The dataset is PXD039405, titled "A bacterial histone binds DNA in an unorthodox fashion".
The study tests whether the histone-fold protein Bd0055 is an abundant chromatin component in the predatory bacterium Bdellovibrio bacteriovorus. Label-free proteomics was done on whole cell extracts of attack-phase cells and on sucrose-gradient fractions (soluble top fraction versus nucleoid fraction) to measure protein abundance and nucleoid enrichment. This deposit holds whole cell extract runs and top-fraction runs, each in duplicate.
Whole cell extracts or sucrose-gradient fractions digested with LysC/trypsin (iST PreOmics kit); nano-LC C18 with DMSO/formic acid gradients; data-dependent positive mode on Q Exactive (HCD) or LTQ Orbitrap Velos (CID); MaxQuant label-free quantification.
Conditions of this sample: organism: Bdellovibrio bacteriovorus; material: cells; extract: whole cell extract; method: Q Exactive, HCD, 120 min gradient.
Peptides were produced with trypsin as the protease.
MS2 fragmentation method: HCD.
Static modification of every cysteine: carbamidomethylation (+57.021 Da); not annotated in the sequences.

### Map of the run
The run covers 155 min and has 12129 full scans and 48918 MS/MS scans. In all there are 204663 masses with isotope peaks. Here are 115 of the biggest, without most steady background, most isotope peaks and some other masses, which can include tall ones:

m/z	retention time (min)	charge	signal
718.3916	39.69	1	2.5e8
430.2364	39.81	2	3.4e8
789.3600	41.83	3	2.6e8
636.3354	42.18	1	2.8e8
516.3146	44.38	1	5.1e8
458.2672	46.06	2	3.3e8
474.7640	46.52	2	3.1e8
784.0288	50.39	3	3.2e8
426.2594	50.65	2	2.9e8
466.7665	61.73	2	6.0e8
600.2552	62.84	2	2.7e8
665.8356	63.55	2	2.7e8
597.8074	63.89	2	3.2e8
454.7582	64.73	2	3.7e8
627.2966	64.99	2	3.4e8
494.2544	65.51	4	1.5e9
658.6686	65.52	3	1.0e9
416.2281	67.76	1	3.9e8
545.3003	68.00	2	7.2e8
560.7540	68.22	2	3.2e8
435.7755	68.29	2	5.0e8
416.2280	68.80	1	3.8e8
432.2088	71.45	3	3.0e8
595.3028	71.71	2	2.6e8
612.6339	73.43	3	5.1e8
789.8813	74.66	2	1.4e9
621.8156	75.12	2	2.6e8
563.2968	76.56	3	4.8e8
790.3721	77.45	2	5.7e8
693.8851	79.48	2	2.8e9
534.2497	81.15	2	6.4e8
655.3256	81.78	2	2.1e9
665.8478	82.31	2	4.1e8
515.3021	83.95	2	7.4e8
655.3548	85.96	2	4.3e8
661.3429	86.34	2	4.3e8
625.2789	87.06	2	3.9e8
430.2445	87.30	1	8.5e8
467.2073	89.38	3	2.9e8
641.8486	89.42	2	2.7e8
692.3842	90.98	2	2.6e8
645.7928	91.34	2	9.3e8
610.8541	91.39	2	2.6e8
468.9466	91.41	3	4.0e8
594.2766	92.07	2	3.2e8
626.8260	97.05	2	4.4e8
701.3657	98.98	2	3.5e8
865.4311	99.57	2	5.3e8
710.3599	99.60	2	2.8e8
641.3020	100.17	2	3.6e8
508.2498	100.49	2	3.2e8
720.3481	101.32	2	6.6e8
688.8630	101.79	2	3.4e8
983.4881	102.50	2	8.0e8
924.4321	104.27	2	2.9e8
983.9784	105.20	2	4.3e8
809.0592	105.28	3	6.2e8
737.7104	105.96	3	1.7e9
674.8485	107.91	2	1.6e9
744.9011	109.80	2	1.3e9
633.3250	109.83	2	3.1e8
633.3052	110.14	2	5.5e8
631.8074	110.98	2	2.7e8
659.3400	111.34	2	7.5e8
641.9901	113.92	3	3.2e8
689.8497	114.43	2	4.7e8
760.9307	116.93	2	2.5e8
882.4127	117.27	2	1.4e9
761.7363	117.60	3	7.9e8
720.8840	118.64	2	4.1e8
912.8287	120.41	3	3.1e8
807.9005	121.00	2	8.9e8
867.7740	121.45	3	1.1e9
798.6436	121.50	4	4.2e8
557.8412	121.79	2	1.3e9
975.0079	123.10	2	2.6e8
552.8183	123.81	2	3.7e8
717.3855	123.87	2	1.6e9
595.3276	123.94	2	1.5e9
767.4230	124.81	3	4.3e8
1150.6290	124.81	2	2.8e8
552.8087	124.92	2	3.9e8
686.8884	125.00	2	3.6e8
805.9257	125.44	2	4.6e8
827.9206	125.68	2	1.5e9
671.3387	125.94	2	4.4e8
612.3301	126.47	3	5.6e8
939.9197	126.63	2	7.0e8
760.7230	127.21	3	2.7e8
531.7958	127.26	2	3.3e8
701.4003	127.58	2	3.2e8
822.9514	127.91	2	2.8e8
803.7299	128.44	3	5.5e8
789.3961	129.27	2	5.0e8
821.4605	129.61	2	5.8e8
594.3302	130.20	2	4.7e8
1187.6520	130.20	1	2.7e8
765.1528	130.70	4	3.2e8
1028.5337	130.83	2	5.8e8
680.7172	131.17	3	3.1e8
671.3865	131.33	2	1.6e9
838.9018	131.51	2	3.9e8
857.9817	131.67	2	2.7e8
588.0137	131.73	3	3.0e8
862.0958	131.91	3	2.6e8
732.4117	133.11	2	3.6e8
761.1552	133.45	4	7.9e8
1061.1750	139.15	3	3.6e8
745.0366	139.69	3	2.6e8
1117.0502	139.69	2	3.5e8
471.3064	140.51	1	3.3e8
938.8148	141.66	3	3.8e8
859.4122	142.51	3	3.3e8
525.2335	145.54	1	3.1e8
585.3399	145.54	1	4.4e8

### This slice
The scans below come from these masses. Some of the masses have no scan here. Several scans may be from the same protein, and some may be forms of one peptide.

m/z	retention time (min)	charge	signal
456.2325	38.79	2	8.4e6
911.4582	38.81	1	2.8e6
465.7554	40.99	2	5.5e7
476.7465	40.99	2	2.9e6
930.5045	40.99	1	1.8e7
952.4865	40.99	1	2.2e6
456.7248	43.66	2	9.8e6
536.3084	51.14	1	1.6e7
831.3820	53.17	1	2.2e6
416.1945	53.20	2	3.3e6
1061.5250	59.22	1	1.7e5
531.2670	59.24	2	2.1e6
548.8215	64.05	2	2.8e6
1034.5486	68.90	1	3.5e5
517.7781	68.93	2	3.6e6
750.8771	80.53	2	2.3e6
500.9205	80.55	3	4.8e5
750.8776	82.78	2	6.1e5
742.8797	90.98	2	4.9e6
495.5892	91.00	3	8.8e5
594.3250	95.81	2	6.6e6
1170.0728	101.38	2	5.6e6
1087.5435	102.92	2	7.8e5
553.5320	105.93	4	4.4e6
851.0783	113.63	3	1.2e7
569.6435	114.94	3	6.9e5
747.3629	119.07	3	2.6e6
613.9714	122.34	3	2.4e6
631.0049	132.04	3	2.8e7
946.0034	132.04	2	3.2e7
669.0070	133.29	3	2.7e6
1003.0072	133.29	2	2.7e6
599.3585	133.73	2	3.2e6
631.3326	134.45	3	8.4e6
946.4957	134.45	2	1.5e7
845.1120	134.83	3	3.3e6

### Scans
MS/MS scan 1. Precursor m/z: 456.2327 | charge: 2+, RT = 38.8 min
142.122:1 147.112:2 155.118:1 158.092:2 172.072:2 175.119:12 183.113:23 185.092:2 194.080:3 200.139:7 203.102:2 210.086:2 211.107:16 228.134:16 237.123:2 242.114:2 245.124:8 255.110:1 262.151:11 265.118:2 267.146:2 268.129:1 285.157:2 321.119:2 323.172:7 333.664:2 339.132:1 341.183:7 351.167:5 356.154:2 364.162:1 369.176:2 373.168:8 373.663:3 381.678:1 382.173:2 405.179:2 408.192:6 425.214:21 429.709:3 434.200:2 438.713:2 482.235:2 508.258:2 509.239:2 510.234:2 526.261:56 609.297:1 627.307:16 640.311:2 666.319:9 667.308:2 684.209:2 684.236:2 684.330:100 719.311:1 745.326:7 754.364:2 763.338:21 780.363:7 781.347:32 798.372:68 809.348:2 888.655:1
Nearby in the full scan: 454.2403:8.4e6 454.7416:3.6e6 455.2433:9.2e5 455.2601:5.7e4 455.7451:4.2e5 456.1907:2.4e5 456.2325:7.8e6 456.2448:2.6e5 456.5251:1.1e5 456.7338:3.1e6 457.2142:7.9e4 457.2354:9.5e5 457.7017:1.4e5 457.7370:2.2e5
What each peak is: y1 (175.119) | y2 (262.151) | y3 (425.214) | y4 (526.261) | y5 (627.307) | y6 (684.330) | y7 (798.372) | b2 (228.134) | b3 (285.157) | y1-NH3 (158.092) | y2-NH3 (245.124) | y3-NH3 (408.192) | y4-NH3 (509.239) | y5-H2O (609.297) | y6-H2O (666.319) | y6-NH3 (667.308) | y6-H2O(2+) (333.664) | y7-H2O (780.363) | y7-NH3 (781.347) | b2-NH3 (211.107) | b3-H2O (267.146) | b3-NH3 (268.129) | b4-NH3 (369.176) | a2 (200.139) | internal NG (172.072) | internal TT-H2O (185.092) | internal TT (203.102) | internal TY-CO (237.123) | internal TY (265.118)
Ranked matches:
* LNGTTYSR (confidence 99%)
Protein: Large ribosomal subunit protein bL20 (rplT, Q6MMK3)

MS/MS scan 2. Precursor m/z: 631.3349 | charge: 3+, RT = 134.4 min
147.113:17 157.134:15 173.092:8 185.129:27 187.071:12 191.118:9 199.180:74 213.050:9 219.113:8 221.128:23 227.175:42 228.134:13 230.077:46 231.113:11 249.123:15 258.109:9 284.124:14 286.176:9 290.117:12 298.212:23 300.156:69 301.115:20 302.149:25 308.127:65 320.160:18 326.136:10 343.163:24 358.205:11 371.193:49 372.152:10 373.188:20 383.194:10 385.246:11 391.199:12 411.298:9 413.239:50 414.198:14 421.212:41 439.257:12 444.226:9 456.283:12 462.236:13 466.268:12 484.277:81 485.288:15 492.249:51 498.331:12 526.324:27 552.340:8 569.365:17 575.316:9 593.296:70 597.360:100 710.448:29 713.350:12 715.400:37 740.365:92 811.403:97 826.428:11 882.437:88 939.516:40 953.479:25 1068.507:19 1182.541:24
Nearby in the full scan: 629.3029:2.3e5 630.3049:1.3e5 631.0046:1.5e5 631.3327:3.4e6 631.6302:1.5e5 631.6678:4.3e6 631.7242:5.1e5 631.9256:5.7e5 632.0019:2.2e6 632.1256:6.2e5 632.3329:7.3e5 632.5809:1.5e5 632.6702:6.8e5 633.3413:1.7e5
What each peak is: no ion series assigned
Ranked matches: none found

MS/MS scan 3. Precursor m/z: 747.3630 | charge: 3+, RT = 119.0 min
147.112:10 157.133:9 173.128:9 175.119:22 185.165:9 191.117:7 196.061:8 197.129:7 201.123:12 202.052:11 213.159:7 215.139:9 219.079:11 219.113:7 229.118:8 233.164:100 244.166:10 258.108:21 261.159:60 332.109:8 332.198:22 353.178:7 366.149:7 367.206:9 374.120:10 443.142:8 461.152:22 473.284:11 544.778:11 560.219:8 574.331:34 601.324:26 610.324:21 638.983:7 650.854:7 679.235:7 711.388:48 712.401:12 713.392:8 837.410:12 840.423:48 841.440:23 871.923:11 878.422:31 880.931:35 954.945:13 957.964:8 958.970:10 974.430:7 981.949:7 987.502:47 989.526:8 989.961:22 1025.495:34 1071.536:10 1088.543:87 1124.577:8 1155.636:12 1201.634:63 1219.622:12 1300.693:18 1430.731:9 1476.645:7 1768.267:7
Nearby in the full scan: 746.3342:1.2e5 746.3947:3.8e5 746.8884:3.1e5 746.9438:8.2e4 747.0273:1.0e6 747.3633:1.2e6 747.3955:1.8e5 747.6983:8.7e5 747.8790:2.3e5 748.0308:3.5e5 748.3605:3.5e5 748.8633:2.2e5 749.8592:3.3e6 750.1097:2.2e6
What each peak is: y1 (175.119) | y4 (473.284) | y5 (574.331) | y6 (711.388) | y7 (840.423) | y8 (987.502) | y9 (1088.543) | y9(2+) (544.778) | y10 (1201.634) | y10(2+) (601.324) | y11 (1300.693) | y11(2+) (650.854) | y14(2+) (837.410) | y15(2+) (880.931) | y17(2+) (989.961) | b2 (261.159) | b3 (332.198) | y15-H2O(2+) (871.923) | y17-CH4SO(2+) (957.964) | a2 (233.164) | internal VL-CO (185.165) | internal FA-CO (191.117) | internal LT-H2O (197.129) | internal EV-CO (201.123) | internal VL (213.159) | internal LT (215.139) | internal AM[Oxidation] (219.079) | internal FA (219.113) | internal EV (229.118) | internal SDE (332.109) | internal FAM[Oxidation] (366.149) | internal DEE (374.120) | internal SDEE (461.152)
Ranked matches:
* IFAM[Oxidation]SDEEVLTFEHTALNR as its M+1 isotope (confidence 99%)
Protein: 4-hydroxy-tetrahydrodipicolinate reductase (dapB, Q6MRM8)

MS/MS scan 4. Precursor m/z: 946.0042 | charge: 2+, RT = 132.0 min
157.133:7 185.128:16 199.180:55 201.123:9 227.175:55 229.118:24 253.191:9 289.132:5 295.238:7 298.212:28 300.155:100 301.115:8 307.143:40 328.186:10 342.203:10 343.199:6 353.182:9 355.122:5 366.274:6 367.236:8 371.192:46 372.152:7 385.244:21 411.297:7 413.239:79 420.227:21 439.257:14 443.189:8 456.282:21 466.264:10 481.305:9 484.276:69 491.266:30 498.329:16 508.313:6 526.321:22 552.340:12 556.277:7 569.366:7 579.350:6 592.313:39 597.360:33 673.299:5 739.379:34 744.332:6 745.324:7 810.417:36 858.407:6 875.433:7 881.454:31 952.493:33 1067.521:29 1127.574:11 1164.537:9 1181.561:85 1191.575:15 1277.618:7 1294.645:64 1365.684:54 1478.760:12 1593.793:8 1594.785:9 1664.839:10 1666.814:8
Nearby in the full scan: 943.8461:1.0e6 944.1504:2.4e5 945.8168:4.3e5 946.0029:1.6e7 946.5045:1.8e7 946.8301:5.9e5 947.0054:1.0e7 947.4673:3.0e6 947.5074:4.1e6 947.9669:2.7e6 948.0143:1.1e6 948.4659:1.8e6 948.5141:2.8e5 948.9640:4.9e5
What each peak is: y2 (307.143) | y3 (420.227) | y4 (491.266) | y5 (592.313) | y6 (739.379) | y7 (810.417) | y8 (881.454) | y9 (952.493) | y10 (1067.521) | y11 (1181.561) | y12 (1294.645) | y13 (1365.684) | y14 (1478.760) | y15 (1593.793) | y16 (1664.839) | b2 (227.175) | b3 (298.212) | b4 (413.239) | b5 (526.321) | b6 (597.360) | y2-H2O (289.132) | y11-NH3 (1164.537) | y12-NH3 (1277.618) | b5-H2O (508.313) | b6-H2O (579.350) | a2 (199.180) | a4 (385.244) | a5 (498.329) | a6 (569.366) | internal LA-CO (157.133) | internal LA (185.128) | internal DL-CO (201.123) | internal DL (229.118) | internal LAD (300.155) | internal NDA (301.115) | internal ADLA (371.192) | internal NDAA (372.152) | y15 isotope (1594.785)
Ranked matches:
* ILADLAINDAAAFTALCK (confidence 99%)
Protein: Large ribosomal subunit protein bL20 (rplT, Q6MMK3)

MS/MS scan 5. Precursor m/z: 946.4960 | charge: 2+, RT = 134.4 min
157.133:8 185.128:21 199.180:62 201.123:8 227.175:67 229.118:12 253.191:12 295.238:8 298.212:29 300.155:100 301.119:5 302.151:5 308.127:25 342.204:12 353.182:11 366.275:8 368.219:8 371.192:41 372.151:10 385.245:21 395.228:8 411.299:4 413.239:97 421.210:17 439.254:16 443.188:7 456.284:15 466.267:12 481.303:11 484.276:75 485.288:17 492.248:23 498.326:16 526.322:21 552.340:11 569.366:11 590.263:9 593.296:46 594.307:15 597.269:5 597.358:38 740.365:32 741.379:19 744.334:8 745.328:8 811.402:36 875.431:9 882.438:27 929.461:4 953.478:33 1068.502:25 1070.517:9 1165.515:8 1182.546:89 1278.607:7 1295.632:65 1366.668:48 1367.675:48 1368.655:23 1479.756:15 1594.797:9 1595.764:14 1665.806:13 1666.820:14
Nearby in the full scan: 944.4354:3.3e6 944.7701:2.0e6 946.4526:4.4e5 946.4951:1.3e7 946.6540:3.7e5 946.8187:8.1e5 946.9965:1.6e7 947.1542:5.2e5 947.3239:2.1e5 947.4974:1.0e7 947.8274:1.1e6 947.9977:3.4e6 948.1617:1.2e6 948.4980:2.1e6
What each peak is: no ion series assigned
Ranked matches: none found

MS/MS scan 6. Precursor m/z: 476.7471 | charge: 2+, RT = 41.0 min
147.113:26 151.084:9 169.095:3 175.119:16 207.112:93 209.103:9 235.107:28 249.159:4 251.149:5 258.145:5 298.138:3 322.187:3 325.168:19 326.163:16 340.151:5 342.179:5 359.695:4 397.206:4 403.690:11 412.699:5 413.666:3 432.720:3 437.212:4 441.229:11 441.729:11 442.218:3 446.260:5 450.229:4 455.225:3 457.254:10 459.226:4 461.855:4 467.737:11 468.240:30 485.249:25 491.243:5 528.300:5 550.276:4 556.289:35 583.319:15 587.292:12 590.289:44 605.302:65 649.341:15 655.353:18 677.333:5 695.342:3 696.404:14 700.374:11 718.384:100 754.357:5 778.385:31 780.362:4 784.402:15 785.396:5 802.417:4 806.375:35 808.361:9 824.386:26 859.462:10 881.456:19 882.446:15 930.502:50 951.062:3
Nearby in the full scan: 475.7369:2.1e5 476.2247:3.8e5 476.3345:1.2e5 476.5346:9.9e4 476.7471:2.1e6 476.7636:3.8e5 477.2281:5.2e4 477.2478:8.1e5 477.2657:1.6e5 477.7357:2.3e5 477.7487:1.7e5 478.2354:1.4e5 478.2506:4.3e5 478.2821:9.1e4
What each peak is: y1 (147.113) | y2 (298.138) | y3 (397.206) | y4 (468.240) | y5 (605.302) | y6 (718.384) | y6(2+) (359.695) | y7 (881.456) | y7(2+) (441.229) | b2 (235.107) | b4 (485.249) | b5 (556.289) | b6 (655.353) | b7 (806.375) | b7(2+) (403.690) | y4-H2O (450.229) | y5-H2O (587.292) | y6-H2O (700.374) | y7-NH3(2+) (432.720) | a2 (207.112) | a4 (457.254) | a7 (778.385) | precursor-H2O(2+) (467.737) | internal HA (209.103) | internal IH (251.149) | internal IHA (322.187) | y7(2+) isotope (441.729)
Ranked matches:
* AYIHAVEK plus a sodium ion in place of a proton (+21.982 Da), site not determined (confidence 90%)
Protein: Large ribosomal subunit protein bL20 (rplT, Q6MMK3)

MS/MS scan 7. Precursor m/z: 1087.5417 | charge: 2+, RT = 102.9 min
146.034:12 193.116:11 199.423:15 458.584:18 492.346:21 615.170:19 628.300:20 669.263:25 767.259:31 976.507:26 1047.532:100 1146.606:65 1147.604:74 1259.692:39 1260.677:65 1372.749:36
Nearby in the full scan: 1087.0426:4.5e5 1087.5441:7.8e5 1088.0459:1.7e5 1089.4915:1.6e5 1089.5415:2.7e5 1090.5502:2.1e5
What each peak is: y9 (976.507) | y10 (1047.532) | y11 (1146.606) | y12 (1259.692) | y13 (1372.749) | b7-NH3 (669.263) | y11 isotope (1147.604)
Ranked matches:
* QNSANNGDIIVATVDNEATVK as its M+1 isotope (confidence 90%)
Protein: LexA repressor (lexA, Q6MHM9)

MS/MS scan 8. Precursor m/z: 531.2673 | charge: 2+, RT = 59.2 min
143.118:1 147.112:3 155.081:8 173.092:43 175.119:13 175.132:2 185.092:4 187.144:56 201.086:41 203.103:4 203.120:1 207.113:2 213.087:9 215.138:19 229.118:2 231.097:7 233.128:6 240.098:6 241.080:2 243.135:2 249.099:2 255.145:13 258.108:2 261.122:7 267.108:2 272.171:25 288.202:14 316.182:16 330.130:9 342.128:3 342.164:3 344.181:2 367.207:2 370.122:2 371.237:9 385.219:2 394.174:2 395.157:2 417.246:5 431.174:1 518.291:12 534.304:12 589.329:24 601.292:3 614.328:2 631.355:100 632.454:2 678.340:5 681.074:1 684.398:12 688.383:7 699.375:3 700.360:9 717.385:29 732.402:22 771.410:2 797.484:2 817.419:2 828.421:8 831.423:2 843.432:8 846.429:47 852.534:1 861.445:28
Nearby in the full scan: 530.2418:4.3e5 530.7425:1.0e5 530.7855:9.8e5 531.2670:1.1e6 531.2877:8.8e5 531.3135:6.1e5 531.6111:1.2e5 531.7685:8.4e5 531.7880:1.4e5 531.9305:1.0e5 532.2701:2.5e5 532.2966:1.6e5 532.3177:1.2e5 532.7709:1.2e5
What each peak is: y1 (175.119) | y2 (272.171) | y3 (371.237) | y4 (534.304) | y5 (631.355) | y5(2+) (316.182) | y6 (732.402) | y7 (861.445) | b2 (201.086) | b3 (330.130) | b4 (431.174) | y2-NH3 (255.145) | y5-NH3 (614.328) | y7-H2O (843.432) | a2 (173.092) | internal ET-CO (203.103) | internal ET-H2O (213.087) | internal ET (231.097) | internal PY-CO (233.128) | internal PY (261.122)
Ranked matches:
* AEETPYVPR (confidence 99%)
Protein: tRNA (guanine-N(1)-)-methyltransferase C-terminal domain-containing protein (Bd2118, Q6ML98)

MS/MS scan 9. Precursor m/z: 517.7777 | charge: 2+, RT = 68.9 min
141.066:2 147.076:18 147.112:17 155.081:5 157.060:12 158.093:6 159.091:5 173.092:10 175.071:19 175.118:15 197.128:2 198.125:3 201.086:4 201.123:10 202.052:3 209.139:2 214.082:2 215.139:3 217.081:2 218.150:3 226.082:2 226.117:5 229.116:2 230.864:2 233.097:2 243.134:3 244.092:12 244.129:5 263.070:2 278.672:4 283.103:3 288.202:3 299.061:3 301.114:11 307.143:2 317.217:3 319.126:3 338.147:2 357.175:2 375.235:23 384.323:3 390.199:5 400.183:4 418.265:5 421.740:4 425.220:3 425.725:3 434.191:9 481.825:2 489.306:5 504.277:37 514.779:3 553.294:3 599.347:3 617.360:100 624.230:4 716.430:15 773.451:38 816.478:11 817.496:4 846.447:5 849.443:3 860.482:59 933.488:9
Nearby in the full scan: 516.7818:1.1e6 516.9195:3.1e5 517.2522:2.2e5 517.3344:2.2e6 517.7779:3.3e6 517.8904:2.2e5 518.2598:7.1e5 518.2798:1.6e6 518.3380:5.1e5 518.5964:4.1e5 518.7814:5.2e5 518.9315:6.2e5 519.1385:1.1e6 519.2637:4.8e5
What each peak is: y1 (175.118) | y2 (288.202) | y3 (375.235) | y4 (504.277) | y5 (617.360) | y6 (716.430) | y7 (773.451) | y8 (860.482) | b2 (175.071) | b4 (319.126) | y1-NH3 (158.093) | y5-H2O (599.347) | y8-H2O(2+) (421.740) | b2-H2O (157.060) | b3-H2O (244.092) | b4-H2O (301.114) | b5-H2O (400.183) | a2 (147.076) | internal SI (201.123) | internal LE-CO (215.139) | internal ES (217.081) | internal SGV-H2O (226.117) | internal LE (243.134) | internal SGV (244.129)
Ranked matches:
* SSSGVLESIR (confidence 99%)
Protein: tRNA (guanine-N(1)-)-methyltransferase C-terminal domain-containing protein (Bd2118, Q6ML98)

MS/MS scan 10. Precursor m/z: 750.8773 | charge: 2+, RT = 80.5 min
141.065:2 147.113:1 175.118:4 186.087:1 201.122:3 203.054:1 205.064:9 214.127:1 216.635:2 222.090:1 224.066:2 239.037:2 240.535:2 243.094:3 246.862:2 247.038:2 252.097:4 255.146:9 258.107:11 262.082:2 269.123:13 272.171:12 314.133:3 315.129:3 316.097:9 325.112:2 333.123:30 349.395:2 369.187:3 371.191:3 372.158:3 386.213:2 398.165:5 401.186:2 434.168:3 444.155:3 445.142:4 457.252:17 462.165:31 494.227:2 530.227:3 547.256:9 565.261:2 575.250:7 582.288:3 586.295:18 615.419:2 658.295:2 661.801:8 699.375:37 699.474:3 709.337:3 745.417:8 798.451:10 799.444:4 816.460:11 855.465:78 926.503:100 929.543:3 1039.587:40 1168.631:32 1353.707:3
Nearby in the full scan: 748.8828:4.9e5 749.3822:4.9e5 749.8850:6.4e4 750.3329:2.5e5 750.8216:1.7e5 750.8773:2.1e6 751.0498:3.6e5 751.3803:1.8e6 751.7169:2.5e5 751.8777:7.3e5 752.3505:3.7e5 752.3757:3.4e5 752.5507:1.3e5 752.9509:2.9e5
What each peak is: y1 (175.118) | y2 (272.171) | y3 (386.213) | y4 (457.252) | y5 (586.295) | y6 (699.375) | y7 (798.451) | y8 (855.465) | y9 (926.503) | y10 (1039.587) | y11 (1168.631) | y13 (1353.707) | b2 (205.064) | b3 (333.123) | b4 (462.165) | b5 (575.250) | y2-NH3 (255.146) | y3-NH3 (369.187) | b2-CH4SO (141.065) | b3-CH4SO (269.123) | b3-NH3 (316.097) | b4-CH4SO (398.165) | b4-H2O (444.155) | b4-NH3 (445.142) | b6-CH4SO (582.288) | a4 (434.168) | a5 (547.256) | internal GQ (186.087) | internal QE (258.107) | internal GQE (315.129) | internal QEI (371.191)
Ranked matches:
* M[Oxidation]GQEIAGVIEANPR (confidence 99%)
Protein: 4-hydroxy-tetrahydrodipicolinate reductase (dapB, Q6MRM8)

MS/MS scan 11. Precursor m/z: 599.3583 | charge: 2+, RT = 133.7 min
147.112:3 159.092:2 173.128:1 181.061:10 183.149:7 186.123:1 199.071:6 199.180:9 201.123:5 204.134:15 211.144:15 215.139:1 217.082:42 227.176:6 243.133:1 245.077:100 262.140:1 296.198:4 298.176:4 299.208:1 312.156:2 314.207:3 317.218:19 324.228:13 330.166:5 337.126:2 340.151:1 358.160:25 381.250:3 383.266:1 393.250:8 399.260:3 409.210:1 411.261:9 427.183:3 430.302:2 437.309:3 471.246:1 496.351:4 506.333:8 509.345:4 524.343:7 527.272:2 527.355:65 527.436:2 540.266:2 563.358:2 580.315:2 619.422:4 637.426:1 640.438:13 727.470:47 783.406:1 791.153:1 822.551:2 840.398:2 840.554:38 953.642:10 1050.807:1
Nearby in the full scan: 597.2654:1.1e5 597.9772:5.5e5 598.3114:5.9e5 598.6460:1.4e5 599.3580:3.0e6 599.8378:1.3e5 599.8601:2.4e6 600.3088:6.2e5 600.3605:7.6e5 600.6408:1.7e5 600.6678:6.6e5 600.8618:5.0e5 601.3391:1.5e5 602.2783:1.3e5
What each peak is: y1 (147.112) | y2 (204.134) | y3 (317.218) | y4 (430.302) | y5 (527.355) | y6 (640.438) | y7 (727.470) | y8 (840.554) | y9 (953.642) | b2 (245.077) | b3 (358.160) | b4 (471.246) | y2-H2O (186.123) | y3-H2O (299.208) | y8-H2O (822.551) | b3-H2O (340.151) | b5-H2O (540.266) | a2 (217.082) | a3 (330.166) | internal LS-CO (173.128) | internal LP-CO (183.149) | internal IL-CO (199.180) | internal LS (201.123) | internal LP (211.144) | internal EI-CO (215.139) | internal IL (227.176) | internal EI (243.133) | internal ILS-H2O (296.198) | internal SLP (298.176) | internal ILS (314.207) | internal LPL (324.228) | internal PLLG (381.250) | internal LSLP (411.261) | internal LPLL (437.309)
Ranked matches:
* DEILSLPLLGK (confidence 99%)
Protein: LexA repressor (lexA, Q6MHM9)

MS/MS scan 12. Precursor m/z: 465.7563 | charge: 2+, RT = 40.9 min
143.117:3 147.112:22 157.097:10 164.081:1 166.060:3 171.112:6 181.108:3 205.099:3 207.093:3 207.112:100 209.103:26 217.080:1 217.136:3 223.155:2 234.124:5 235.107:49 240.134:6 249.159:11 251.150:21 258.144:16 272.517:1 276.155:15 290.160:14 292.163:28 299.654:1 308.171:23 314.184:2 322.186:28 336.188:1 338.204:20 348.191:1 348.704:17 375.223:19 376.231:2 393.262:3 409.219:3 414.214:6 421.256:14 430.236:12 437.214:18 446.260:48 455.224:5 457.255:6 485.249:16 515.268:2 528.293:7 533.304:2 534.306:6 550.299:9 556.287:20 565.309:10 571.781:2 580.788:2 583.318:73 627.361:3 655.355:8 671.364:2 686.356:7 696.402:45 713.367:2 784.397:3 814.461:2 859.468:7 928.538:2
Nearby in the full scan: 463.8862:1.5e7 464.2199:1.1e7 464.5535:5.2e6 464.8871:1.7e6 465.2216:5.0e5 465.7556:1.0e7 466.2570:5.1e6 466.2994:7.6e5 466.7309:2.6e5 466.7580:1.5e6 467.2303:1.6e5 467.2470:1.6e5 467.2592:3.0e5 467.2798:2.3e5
Against scan 6, the neutral mass is about 21.98 Da lighter. The peaks in common include that scan's b2, b4, b5, b6 and y1. Shifted by that mass: that scan's b7 to 784.397, y2 to 276.155, y3 to 375.223, y4 to 446.260, y5 to 583.318.
What each peak is: y1 (147.112) | y2 (276.155) | y3 (375.223) | y4 (446.260) | y5 (583.318) | y5(2+) (292.163) | y6 (696.402) | y6(2+) (348.704) | y7 (859.468) | y7(2+) (430.236) | b2 (235.107) | b3 (348.191) | b4 (485.249) | b5 (556.287) | b6 (655.355) | b7 (784.397) | y2-H2O (258.144) | y5-H2O (565.309) | b4-H2O(2+) (234.124) | a2 (207.112) | a4 (457.255) | a5 (528.293) | a6 (627.361) | internal AV-CO (143.117) | internal AV (171.112) | internal HA-CO (181.108) | internal HA (209.103) | internal IH-CO (223.155) | internal IH (251.150) | internal HAV (308.171) | internal IHA (322.186) | internal YIH (414.214) | internal IHAV (421.256) | internal HAVE (437.214)
Ranked matches:
* AYIHAVEK (confidence 99%)
Protein: Large ribosomal subunit protein bL20 (rplT, Q6MMK3)

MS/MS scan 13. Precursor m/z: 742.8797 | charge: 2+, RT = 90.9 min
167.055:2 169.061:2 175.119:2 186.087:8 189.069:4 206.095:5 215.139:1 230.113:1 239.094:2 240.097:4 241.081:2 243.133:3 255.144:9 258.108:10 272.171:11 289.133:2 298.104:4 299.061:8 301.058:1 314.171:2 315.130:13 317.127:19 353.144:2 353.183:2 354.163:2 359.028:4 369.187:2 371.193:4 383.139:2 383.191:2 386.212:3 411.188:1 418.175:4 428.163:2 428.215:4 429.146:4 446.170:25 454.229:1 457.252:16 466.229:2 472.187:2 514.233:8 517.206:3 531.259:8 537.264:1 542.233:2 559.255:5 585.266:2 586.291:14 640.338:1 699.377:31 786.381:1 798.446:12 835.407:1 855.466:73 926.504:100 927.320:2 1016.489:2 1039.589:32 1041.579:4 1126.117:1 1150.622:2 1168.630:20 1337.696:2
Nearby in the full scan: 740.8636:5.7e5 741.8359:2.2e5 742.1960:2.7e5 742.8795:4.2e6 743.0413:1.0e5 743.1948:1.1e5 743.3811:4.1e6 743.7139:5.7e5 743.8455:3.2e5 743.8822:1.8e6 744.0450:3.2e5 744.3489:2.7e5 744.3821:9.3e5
Against scan 10, the neutral mass is about 16.00 Da lighter. Shared peaks include scan 10's y4, y5, y6, y7, y8, y9, y10 and y11. Shifted by that mass: that scan's b2 to 189.069, b3 to 317.127, b4 to 446.170, b5 to 559.255.
What each peak is: y1 (175.119) | y2 (272.171) | y3 (386.212) | y4 (457.252) | y5 (586.291) | y6 (699.377) | y7 (798.446) | y8 (855.466) | y9 (926.504) | y10 (1039.589) | y11 (1168.630) | b2 (189.069) | b3 (317.127) | b4 (446.170) | b5 (559.255) | b8 (786.381) | y2-NH3 (255.144) | y3-NH3 (369.187) | y11-H2O (1150.622) | y12-NH3(2+) (640.338) | b4-H2O (428.163) | b4-NH3 (429.146) | b5-NH3 (542.233) | a3 (289.133) | a4 (418.175) | a5 (531.259) | internal GQ (186.087) | internal EI-CO (215.139) | internal QE-CO (230.113) | internal QE-H2O (240.097) | internal EI (243.133) | internal QE (258.108) | internal EIA (314.171) | internal GQE (315.130) | internal QEI-H2O (353.183) | internal QEI (371.193) | internal GQEI (428.215)
Ranked matches:
* MGQEIAGVIEANPR (confidence 99%)
Protein: 4-hydroxy-tetrahydrodipicolinate reductase (dapB, Q6MRM8)

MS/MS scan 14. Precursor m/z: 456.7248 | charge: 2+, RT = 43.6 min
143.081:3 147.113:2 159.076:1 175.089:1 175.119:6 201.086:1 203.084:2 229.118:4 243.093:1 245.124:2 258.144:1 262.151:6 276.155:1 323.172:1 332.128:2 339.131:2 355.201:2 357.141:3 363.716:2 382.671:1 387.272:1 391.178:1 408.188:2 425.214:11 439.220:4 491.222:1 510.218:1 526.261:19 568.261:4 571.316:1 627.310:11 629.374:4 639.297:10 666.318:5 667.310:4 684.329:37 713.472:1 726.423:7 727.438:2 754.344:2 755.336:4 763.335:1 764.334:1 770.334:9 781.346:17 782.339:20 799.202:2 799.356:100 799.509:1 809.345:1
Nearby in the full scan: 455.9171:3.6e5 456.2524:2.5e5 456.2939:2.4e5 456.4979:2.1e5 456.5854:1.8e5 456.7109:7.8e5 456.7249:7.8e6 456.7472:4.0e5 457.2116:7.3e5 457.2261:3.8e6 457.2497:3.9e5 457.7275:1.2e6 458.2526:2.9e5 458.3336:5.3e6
Relative to scan 1, the neutral mass is about 0.98 Da heavier. The peaks in common include that scan's y1, y2, y3, y4, y5 and y6. Shifted by that mass: that scan's b2 to 229.118, y7 to 799.356.
What each peak is: y1 (175.119) | y2 (262.151) | y3 (425.214) | y4 (526.261) | y5 (627.310) | y6 (684.329) | y7 (799.356) | b2 (229.118) | y2-NH3 (245.124) | y3-NH3 (408.188) | y6-H2O (666.318) | y6-NH3 (667.310) | y7-H2O (781.346) | y7-H2O(2+) (391.178) | a3 (258.144) | internal GT (159.076)
Ranked matches:
* LN[Deamidated]GTTYSR (confidence 99%)
Protein: Large ribosomal subunit protein bL20 (rplT, Q6MMK3)

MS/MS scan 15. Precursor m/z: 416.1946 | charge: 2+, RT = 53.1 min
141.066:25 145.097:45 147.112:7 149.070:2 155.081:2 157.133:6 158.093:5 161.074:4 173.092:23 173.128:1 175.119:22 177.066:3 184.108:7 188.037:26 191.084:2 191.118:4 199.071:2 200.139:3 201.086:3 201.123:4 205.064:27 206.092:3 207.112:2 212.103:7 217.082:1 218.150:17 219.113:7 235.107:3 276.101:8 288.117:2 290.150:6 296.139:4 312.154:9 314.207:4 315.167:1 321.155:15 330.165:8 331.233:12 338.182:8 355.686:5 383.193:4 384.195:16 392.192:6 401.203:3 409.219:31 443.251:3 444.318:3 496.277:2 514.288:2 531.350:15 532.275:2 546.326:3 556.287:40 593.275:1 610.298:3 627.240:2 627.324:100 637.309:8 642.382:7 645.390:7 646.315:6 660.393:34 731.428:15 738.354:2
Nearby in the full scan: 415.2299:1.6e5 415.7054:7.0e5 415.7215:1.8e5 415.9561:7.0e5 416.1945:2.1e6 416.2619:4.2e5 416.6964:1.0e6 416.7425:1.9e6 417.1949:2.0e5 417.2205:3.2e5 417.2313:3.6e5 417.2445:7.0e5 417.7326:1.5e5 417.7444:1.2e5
What each peak is: y1 (175.119) | y2 (338.182) | y3 (409.219) | y4 (556.287) | y5 (627.324) | b2 (205.064) | b3 (276.101) | y1-NH3 (158.093) | y2-NH3 (321.155) | y3-NH3 (392.192) | y5-NH3 (610.298) | b2-CH4SO (141.066) | b3-CH4SO (212.103) | b6-CH4SO (593.275) | precursor-CH4SO(2+) (384.195) | internal AF-CO (191.118) | internal AY-CO (207.112) | internal AF (219.113) | internal AY (235.107) | internal AFA (290.150)
Ranked matches:
* GM[Oxidation]AFAYR (confidence 99%)
Protein: Large ribosomal subunit protein bL20 (rplT, Q6MMK3)

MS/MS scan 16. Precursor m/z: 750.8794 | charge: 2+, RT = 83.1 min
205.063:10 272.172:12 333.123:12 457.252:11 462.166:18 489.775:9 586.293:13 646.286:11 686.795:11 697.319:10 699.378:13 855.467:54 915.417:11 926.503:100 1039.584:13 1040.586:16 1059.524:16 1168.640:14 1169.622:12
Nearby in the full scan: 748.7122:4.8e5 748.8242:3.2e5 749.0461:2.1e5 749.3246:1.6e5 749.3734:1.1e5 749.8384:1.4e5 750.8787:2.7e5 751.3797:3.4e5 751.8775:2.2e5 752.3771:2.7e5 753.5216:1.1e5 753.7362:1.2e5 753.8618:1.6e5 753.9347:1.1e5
Same precursor as scan 10, but 3 min later. Shared peaks include scan 10's y2, y4, y5, y6, y8, y9, y10 and y11.
What each peak is: y2 (272.172) | y4 (457.252) | y5 (586.293) | y6 (699.378) | y8 (855.467) | y9 (926.503) | y10 (1039.584) | y11 (1168.640) | b2 (205.063) | b3 (333.123) | b4 (462.166) | b6 (646.286) | y10 isotope (1040.586)
Ranked matches:
* M[Oxidation]GQEIAGVIEANPR (confidence 99%)
Protein: 4-hydroxy-tetrahydrodipicolinate reductase (dapB, Q6MRM8)

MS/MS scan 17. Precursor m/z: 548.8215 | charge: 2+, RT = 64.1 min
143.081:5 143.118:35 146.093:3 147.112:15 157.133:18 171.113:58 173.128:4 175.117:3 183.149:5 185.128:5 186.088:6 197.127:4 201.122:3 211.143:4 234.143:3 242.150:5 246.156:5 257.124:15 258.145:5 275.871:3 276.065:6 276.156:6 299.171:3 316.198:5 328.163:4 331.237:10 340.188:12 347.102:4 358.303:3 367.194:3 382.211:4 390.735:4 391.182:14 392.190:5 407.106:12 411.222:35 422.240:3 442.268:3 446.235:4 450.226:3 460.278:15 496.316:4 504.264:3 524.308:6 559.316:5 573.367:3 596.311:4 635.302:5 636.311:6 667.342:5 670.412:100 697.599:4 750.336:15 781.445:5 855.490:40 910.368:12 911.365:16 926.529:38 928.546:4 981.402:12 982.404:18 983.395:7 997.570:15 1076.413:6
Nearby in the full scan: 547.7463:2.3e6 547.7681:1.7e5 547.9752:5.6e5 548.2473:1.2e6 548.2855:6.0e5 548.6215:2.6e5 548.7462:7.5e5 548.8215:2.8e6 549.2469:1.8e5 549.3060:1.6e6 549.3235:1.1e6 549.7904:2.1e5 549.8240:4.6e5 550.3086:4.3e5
What each peak is: y1 (147.112) | y3 (331.237) | y4 (460.278) | y5 (573.367) | y6 (670.412) | y8 (855.490) | y9 (926.529) | y10 (997.570) | b2 (171.113) | b3 (242.150) | b4 (299.171) | y4-H2O (442.268) | y7-NH3 (781.445) | y7-H2O(2+) (390.735) | a2 (143.118) | internal AA (143.081) | internal PI-CO (183.149) | internal GQ (186.088) | internal PI (211.143) | internal AGQ (257.124) | internal AAGQ (328.163) | internal PIE (340.188) | internal PIEA (411.222) | internal PIEAI (524.308)
Ranked matches:
* VAAGQPIEAIK (confidence 99%)
Protein: LexA repressor (lexA, Q6MHM9)
Probably mixed in: IACDMIDEK [z=2] - b2 (185.128) | y2 (276.156) | y3 (391.182) | y4 (504.264) | y5 (635.302) | y6 (750.336) | y7 (910.368) | y8 (981.402)

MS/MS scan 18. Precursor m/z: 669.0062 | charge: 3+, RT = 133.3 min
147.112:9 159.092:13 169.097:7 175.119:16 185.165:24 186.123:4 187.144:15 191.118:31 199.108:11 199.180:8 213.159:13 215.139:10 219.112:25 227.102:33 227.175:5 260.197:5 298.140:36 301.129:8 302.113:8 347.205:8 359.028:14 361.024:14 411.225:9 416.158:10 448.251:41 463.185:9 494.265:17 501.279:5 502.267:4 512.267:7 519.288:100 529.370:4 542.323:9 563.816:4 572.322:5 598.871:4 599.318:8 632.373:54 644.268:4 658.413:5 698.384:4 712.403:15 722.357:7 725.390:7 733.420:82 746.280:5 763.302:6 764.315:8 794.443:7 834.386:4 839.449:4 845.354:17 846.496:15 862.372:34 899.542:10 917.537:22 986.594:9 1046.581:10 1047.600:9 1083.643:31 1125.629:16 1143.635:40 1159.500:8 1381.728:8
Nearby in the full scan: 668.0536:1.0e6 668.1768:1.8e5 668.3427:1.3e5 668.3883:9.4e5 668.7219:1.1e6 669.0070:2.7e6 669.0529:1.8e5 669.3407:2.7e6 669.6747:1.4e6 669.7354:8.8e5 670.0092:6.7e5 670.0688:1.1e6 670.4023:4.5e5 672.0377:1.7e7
What each peak is: y1 (175.119) | y3 (347.205) | y4 (448.251) | y5 (519.288) | y6 (632.373) | y7 (733.420) | y8 (846.496) | y9 (917.537) | y10 (1046.581) | y11 (1143.635) | y11(2+) (572.322) | b2 (219.112) | b4 (463.185) | b6 (763.302) | b7 (862.372) | b10 (1159.500) | y5-H2O (501.279) | y11-H2O (1125.629) | b6-NH3 (746.280) | a2 (191.118) | internal LT-CO (187.144) | internal PE-CO (199.108) | internal LT (215.139) | internal PE (227.102) | internal PEA (298.140) | internal WN (301.129) | internal DW (302.113) | internal PEAL (411.225) | internal DWN (416.158) | internal PEALT (512.267) | imm W (159.092)
Ranked matches:
* AFEDWNVPEALTIATTAR (confidence 99%)
Protein: tRNA (guanine-N(1)-)-methyltransferase C-terminal domain-containing protein (Bd2118, Q6ML98)
Probably mixed in: ILGGGSNLVLPSQIEGLVLK [z=3] - y1 (147.112) | b2 (227.175) | y2 (260.197) | y5 (529.370) | b7 (599.318) | y6 (658.413) | y10 (1083.643)

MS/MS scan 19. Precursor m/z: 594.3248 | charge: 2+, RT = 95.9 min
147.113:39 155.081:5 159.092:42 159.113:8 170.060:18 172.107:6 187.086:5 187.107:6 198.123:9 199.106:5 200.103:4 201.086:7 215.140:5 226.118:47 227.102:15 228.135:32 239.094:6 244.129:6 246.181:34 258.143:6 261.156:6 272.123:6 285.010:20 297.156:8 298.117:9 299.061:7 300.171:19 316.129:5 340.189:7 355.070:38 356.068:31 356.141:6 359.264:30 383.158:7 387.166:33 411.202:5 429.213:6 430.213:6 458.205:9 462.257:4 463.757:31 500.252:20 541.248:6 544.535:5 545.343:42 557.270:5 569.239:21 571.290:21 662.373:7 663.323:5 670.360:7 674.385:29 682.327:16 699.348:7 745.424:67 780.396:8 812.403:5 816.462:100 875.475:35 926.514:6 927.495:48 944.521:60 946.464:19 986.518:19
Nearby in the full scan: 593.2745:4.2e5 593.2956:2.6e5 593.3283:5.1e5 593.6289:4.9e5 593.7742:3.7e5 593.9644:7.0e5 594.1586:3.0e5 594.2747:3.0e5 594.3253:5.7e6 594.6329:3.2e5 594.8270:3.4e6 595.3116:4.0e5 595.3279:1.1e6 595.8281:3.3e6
What each peak is: y1 (147.113) | y2 (246.181) | y3 (359.264) | y4 (545.343) | y5 (674.385) | y6 (745.424) | y7 (816.462) | y8 (944.521) | b3 (244.129) | y8-H2O (926.514) | y8-NH3 (927.495) | y8-H2O(2+) (463.757) | b3-H2O (226.118) | internal SV-CO (159.113) | internal QA-CO (172.107) | internal SV (187.107) | internal QA (200.103) | internal AE (201.086) | internal VQ (228.135) | internal AAE (272.123) | internal EW-H2O (298.117) | internal WL (300.171) | internal EW (316.129) | internal AEW (387.166) | internal EWL-H2O (411.202) | internal EWL (429.213) | internal AAEW (458.205) | internal AEWL (500.252) | imm W (159.092)
Ranked matches:
* GSVQAAEWLVK (confidence 99%)
Protein: 4-hydroxy-tetrahydrodipicolinate reductase (dapB, Q6MRM8)

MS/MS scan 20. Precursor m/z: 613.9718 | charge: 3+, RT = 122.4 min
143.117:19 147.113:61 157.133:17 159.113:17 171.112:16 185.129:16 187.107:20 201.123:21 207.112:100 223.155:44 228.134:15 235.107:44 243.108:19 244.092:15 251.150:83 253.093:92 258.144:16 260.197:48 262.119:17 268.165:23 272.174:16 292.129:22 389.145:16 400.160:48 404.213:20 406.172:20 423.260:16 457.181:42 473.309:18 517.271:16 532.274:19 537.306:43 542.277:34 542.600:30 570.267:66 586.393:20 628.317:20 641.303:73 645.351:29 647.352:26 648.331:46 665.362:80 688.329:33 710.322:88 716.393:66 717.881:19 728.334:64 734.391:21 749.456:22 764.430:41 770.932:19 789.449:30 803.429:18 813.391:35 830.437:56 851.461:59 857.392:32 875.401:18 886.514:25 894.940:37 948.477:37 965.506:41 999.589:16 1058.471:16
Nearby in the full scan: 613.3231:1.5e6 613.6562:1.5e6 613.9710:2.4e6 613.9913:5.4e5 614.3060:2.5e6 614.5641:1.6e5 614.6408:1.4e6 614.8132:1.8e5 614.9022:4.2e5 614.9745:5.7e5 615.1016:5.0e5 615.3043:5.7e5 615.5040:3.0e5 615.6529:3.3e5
What each peak is: y1 (147.113) | y2 (260.197) | y3 (423.260) | y4 (537.306) | y5 (665.362) | y6 (764.430) | y7 (851.461) | y8 (965.506) | b2 (253.093) | b3 (400.160) | b4 (457.181) | b5 (570.267) | b6 (641.303) | b7 (728.334) | b8 (875.401) | y5-NH3 (648.331) | y8-NH3 (948.477) | b7-H2O (710.322) | b8-H2O (857.392) | b10-H2O (1058.471) | internal GL-CO (143.117) | internal LA-CO (157.133) | internal SV-CO (159.113) | internal GL (171.112) | internal LA (185.129) | internal SV (187.107) | internal VQ (228.134) | internal QN (243.108) | internal FN (262.119) | internal QNY (406.172)
Ranked matches:
* DHFGLASFNSVQNYLK (confidence 99%)
Protein: LexA repressor (lexA, Q6MHM9)
Probably mixed in: YAGLSEM[Oxidation]ALHYIGGVLK [z=3] - b2 (235.107) | b3 (292.129) | y5 (473.309) | y6 (586.393) | y7 (749.456) | y8 (886.514)

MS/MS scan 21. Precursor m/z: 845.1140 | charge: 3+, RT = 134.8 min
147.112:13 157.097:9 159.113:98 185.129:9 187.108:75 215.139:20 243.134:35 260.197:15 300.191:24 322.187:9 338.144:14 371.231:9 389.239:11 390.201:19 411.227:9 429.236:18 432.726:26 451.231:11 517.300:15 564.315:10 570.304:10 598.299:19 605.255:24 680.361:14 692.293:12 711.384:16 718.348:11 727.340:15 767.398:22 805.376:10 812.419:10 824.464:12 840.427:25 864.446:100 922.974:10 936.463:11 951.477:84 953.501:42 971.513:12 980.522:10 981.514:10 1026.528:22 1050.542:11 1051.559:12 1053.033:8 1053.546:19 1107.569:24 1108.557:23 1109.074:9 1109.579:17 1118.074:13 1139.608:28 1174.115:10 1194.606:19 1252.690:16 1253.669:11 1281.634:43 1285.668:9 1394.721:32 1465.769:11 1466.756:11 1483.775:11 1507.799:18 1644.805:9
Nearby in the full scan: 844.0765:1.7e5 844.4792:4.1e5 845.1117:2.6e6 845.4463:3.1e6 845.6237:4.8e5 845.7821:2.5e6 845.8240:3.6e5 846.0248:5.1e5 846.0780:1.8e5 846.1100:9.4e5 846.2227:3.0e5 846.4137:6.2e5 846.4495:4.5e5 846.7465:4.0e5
What each peak is: y1 (147.112) | y2 (260.197) | y3 (389.239) | y4 (517.300) | y5 (680.361) | y6 (767.398) | y7 (864.446) | y7(2+) (432.726) | y8 (951.477) | y9 (1050.542) | y10 (1107.569) | y11 (1194.606) | y12 (1281.634) | y13 (1394.721) | y14 (1507.799) | y17(2+) (922.974) | y21(2+) (1174.115) | b2 (187.108) | b3 (300.191) | b4 (429.236) | b9 (1026.528) | b10 (1139.608) | b10(2+) (570.304) | b11 (1252.690) | b14 (1483.775) | y3-H2O (371.231) | y20-H2O(2+) (1108.557) | b4-H2O (411.227) | b14-H2O (1465.769) | a2 (159.113) | internal GV (157.097) | internal LE-CO (215.139) | internal LE (243.134) | internal AHI (322.187) | internal EAH (338.144) | internal LEF (390.201) | internal IEAH (451.231) | internal PSYQE (605.255)
Ranked matches:
* SVLEFIEAHILSSGVSPSYQEIK (confidence 99%)
Protein: LexA repressor (lexA, Q6MHM9)

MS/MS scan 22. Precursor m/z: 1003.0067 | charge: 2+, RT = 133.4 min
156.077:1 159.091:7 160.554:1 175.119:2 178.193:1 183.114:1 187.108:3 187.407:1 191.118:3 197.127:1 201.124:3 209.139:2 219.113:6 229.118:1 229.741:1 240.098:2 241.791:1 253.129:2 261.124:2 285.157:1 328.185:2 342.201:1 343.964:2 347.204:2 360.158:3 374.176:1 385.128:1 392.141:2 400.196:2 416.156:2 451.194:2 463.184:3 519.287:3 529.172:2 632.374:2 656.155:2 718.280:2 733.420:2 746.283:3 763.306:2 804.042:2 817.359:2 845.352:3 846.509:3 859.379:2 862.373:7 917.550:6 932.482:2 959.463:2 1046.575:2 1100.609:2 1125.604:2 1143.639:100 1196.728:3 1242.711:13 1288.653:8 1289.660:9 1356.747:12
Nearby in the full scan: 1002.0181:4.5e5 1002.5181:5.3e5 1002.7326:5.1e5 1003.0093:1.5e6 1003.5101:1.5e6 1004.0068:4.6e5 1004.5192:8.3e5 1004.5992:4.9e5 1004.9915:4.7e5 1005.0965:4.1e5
The same neutral mass as scan 18, in a different charge state and at about the same time. The peaks in common include scan 18's y3, y5, y6, y7, y8, y9, y10 and y11.
What each peak is: y1 (175.119) | y3 (347.204) | y5 (519.287) | y6 (632.374) | y7 (733.420) | y8 (846.509) | y9 (917.550) | y10 (1046.575) | y11 (1143.639) | y12 (1242.711) | y13 (1356.747) | b2 (219.113) | b4 (463.184) | b6 (763.306) | b7 (862.373) | b6-NH3 (746.283) | b7-NH3 (845.352) | a2 (191.118) | internal VP (197.127) | internal WNV (400.196) | internal DWN (416.156) | imm W (159.091)
Ranked matches:
* AFEDWNVPEALTIATTAR (confidence 99%)
Protein: tRNA (guanine-N(1)-)-methyltransferase C-terminal domain-containing protein (Bd2118, Q6ML98)

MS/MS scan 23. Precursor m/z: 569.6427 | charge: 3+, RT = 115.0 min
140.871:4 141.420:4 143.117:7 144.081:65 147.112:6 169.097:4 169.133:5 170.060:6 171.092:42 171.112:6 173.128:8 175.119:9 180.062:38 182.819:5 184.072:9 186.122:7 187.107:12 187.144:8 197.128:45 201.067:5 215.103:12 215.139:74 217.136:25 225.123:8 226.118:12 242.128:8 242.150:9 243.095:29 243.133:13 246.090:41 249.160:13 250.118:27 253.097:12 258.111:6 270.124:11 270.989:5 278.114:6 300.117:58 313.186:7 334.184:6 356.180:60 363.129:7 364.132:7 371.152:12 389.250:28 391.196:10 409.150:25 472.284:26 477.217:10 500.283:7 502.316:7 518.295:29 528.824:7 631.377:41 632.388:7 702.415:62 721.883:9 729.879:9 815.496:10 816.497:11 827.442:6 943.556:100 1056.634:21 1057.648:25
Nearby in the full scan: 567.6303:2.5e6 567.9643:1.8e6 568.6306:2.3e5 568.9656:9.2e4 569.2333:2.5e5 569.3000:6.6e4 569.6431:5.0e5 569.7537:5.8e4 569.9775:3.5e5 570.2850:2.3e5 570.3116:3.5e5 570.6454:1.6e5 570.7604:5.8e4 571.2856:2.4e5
What each peak is: no ion series assigned
Ranked matches: unknown

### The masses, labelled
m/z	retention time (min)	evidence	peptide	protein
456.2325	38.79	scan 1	LNGTTYSR	rplT
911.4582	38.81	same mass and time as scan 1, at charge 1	LNGTTYSR	rplT
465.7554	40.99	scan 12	AYIHAVEK	rplT
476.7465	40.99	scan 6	AYIHAVEK and a sodium ion in place of a proton (+21.982 Da), position not fixed by the fragments	rplT
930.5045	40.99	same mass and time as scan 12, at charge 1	AYIHAVEK	rplT
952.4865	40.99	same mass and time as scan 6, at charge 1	AYIHAVEK plus a sodium ion in place of a proton (+21.982 Da), site not determined	rplT
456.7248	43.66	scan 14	LN[Deamidated]GTTYSR	rplT
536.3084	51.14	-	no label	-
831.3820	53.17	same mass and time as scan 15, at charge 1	GM[Oxidation]AFAYR	rplT
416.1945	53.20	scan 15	GM[Oxidation]AFAYR	rplT
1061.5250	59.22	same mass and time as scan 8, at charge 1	AEETPYVPR	tRNA (guanine-N(1)-)-methyltransferase C-terminal domain-containing protein (Q6ML98)
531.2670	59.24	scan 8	AEETPYVPR	tRNA (guanine-N(1)-)-methyltransferase C-terminal domain-containing protein (Q6ML98)
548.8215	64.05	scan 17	VAAGQPIEAIK	lexA
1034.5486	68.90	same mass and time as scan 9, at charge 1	SSSGVLESIR	tRNA (guanine-N(1)-)-methyltransferase C-terminal domain-containing protein (Q6ML98)
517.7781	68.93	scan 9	SSSGVLESIR	tRNA (guanine-N(1)-)-methyltransferase C-terminal domain-containing protein (Q6ML98)
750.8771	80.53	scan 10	M[Oxidation]GQEIAGVIEANPR	dapB
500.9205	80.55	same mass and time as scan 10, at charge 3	M[Oxidation]GQEIAGVIEANPR	dapB
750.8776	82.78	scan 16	M[Oxidation]GQEIAGVIEANPR	dapB
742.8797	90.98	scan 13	MGQEIAGVIEANPR	dapB
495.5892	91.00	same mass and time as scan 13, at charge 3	MGQEIAGVIEANPR	dapB
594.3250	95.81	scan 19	GSVQAAEWLVK	dapB
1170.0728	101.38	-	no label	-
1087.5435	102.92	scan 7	QNSANNGDIIVATVDNEATVK as its M+1 isotope	lexA
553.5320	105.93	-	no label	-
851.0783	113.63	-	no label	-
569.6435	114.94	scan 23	no label	-
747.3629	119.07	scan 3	IFAM[Oxidation]SDEEVLTFEHTALNR as its M+1 isotope	dapB
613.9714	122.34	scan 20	DHFGLASFNSVQNYLK	lexA
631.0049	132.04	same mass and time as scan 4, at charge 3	ILADLAINDAAAFTALCK	rplT
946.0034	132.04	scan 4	ILADLAINDAAAFTALCK	rplT
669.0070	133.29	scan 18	AFEDWNVPEALTIATTAR	tRNA (guanine-N(1)-)-methyltransferase C-terminal domain-containing protein (Q6ML98)
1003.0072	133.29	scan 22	AFEDWNVPEALTIATTAR	tRNA (guanine-N(1)-)-methyltransferase C-terminal domain-containing protein (Q6ML98)
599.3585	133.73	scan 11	DEILSLPLLGK	lexA
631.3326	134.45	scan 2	no label	-
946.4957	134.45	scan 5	no label	-
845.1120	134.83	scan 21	SVLEFIEAHILSSGVSPSYQEIK	lexA

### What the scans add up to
- Scans 1, 4, 6, 12, 14 and 15: 4 peptides of Large ribosomal subunit protein bL20 (rplT, Q6MMK3). These scans cover residues 31-38, 42-48, 71-78 and 94-111 of its 115 residues.
- Scans 3, 10, 13, 16 and 19: 3 peptides of 4-hydroxy-tetrahydrodipicolinate reductase (dapB, Q6MRM8). These scans cover residues 15-28, 177-195 and 201-211 of its 229 residues.
- Scans 7, 11, 17, 20 and 21: 5 peptides of LexA repressor (lexA, Q6MHM9). These scans cover residues 16-54, 106-127 and 171-191 of its 240 residues.
- Scans 8, 9, 18 and 22: 3 peptides of tRNA (guanine-N(1)-)-methyltransferase C-terminal domain-containing protein (Bd2118, Q6ML98). These scans cover residues 2-10, 100-117 and 158-167 of its 194 residues.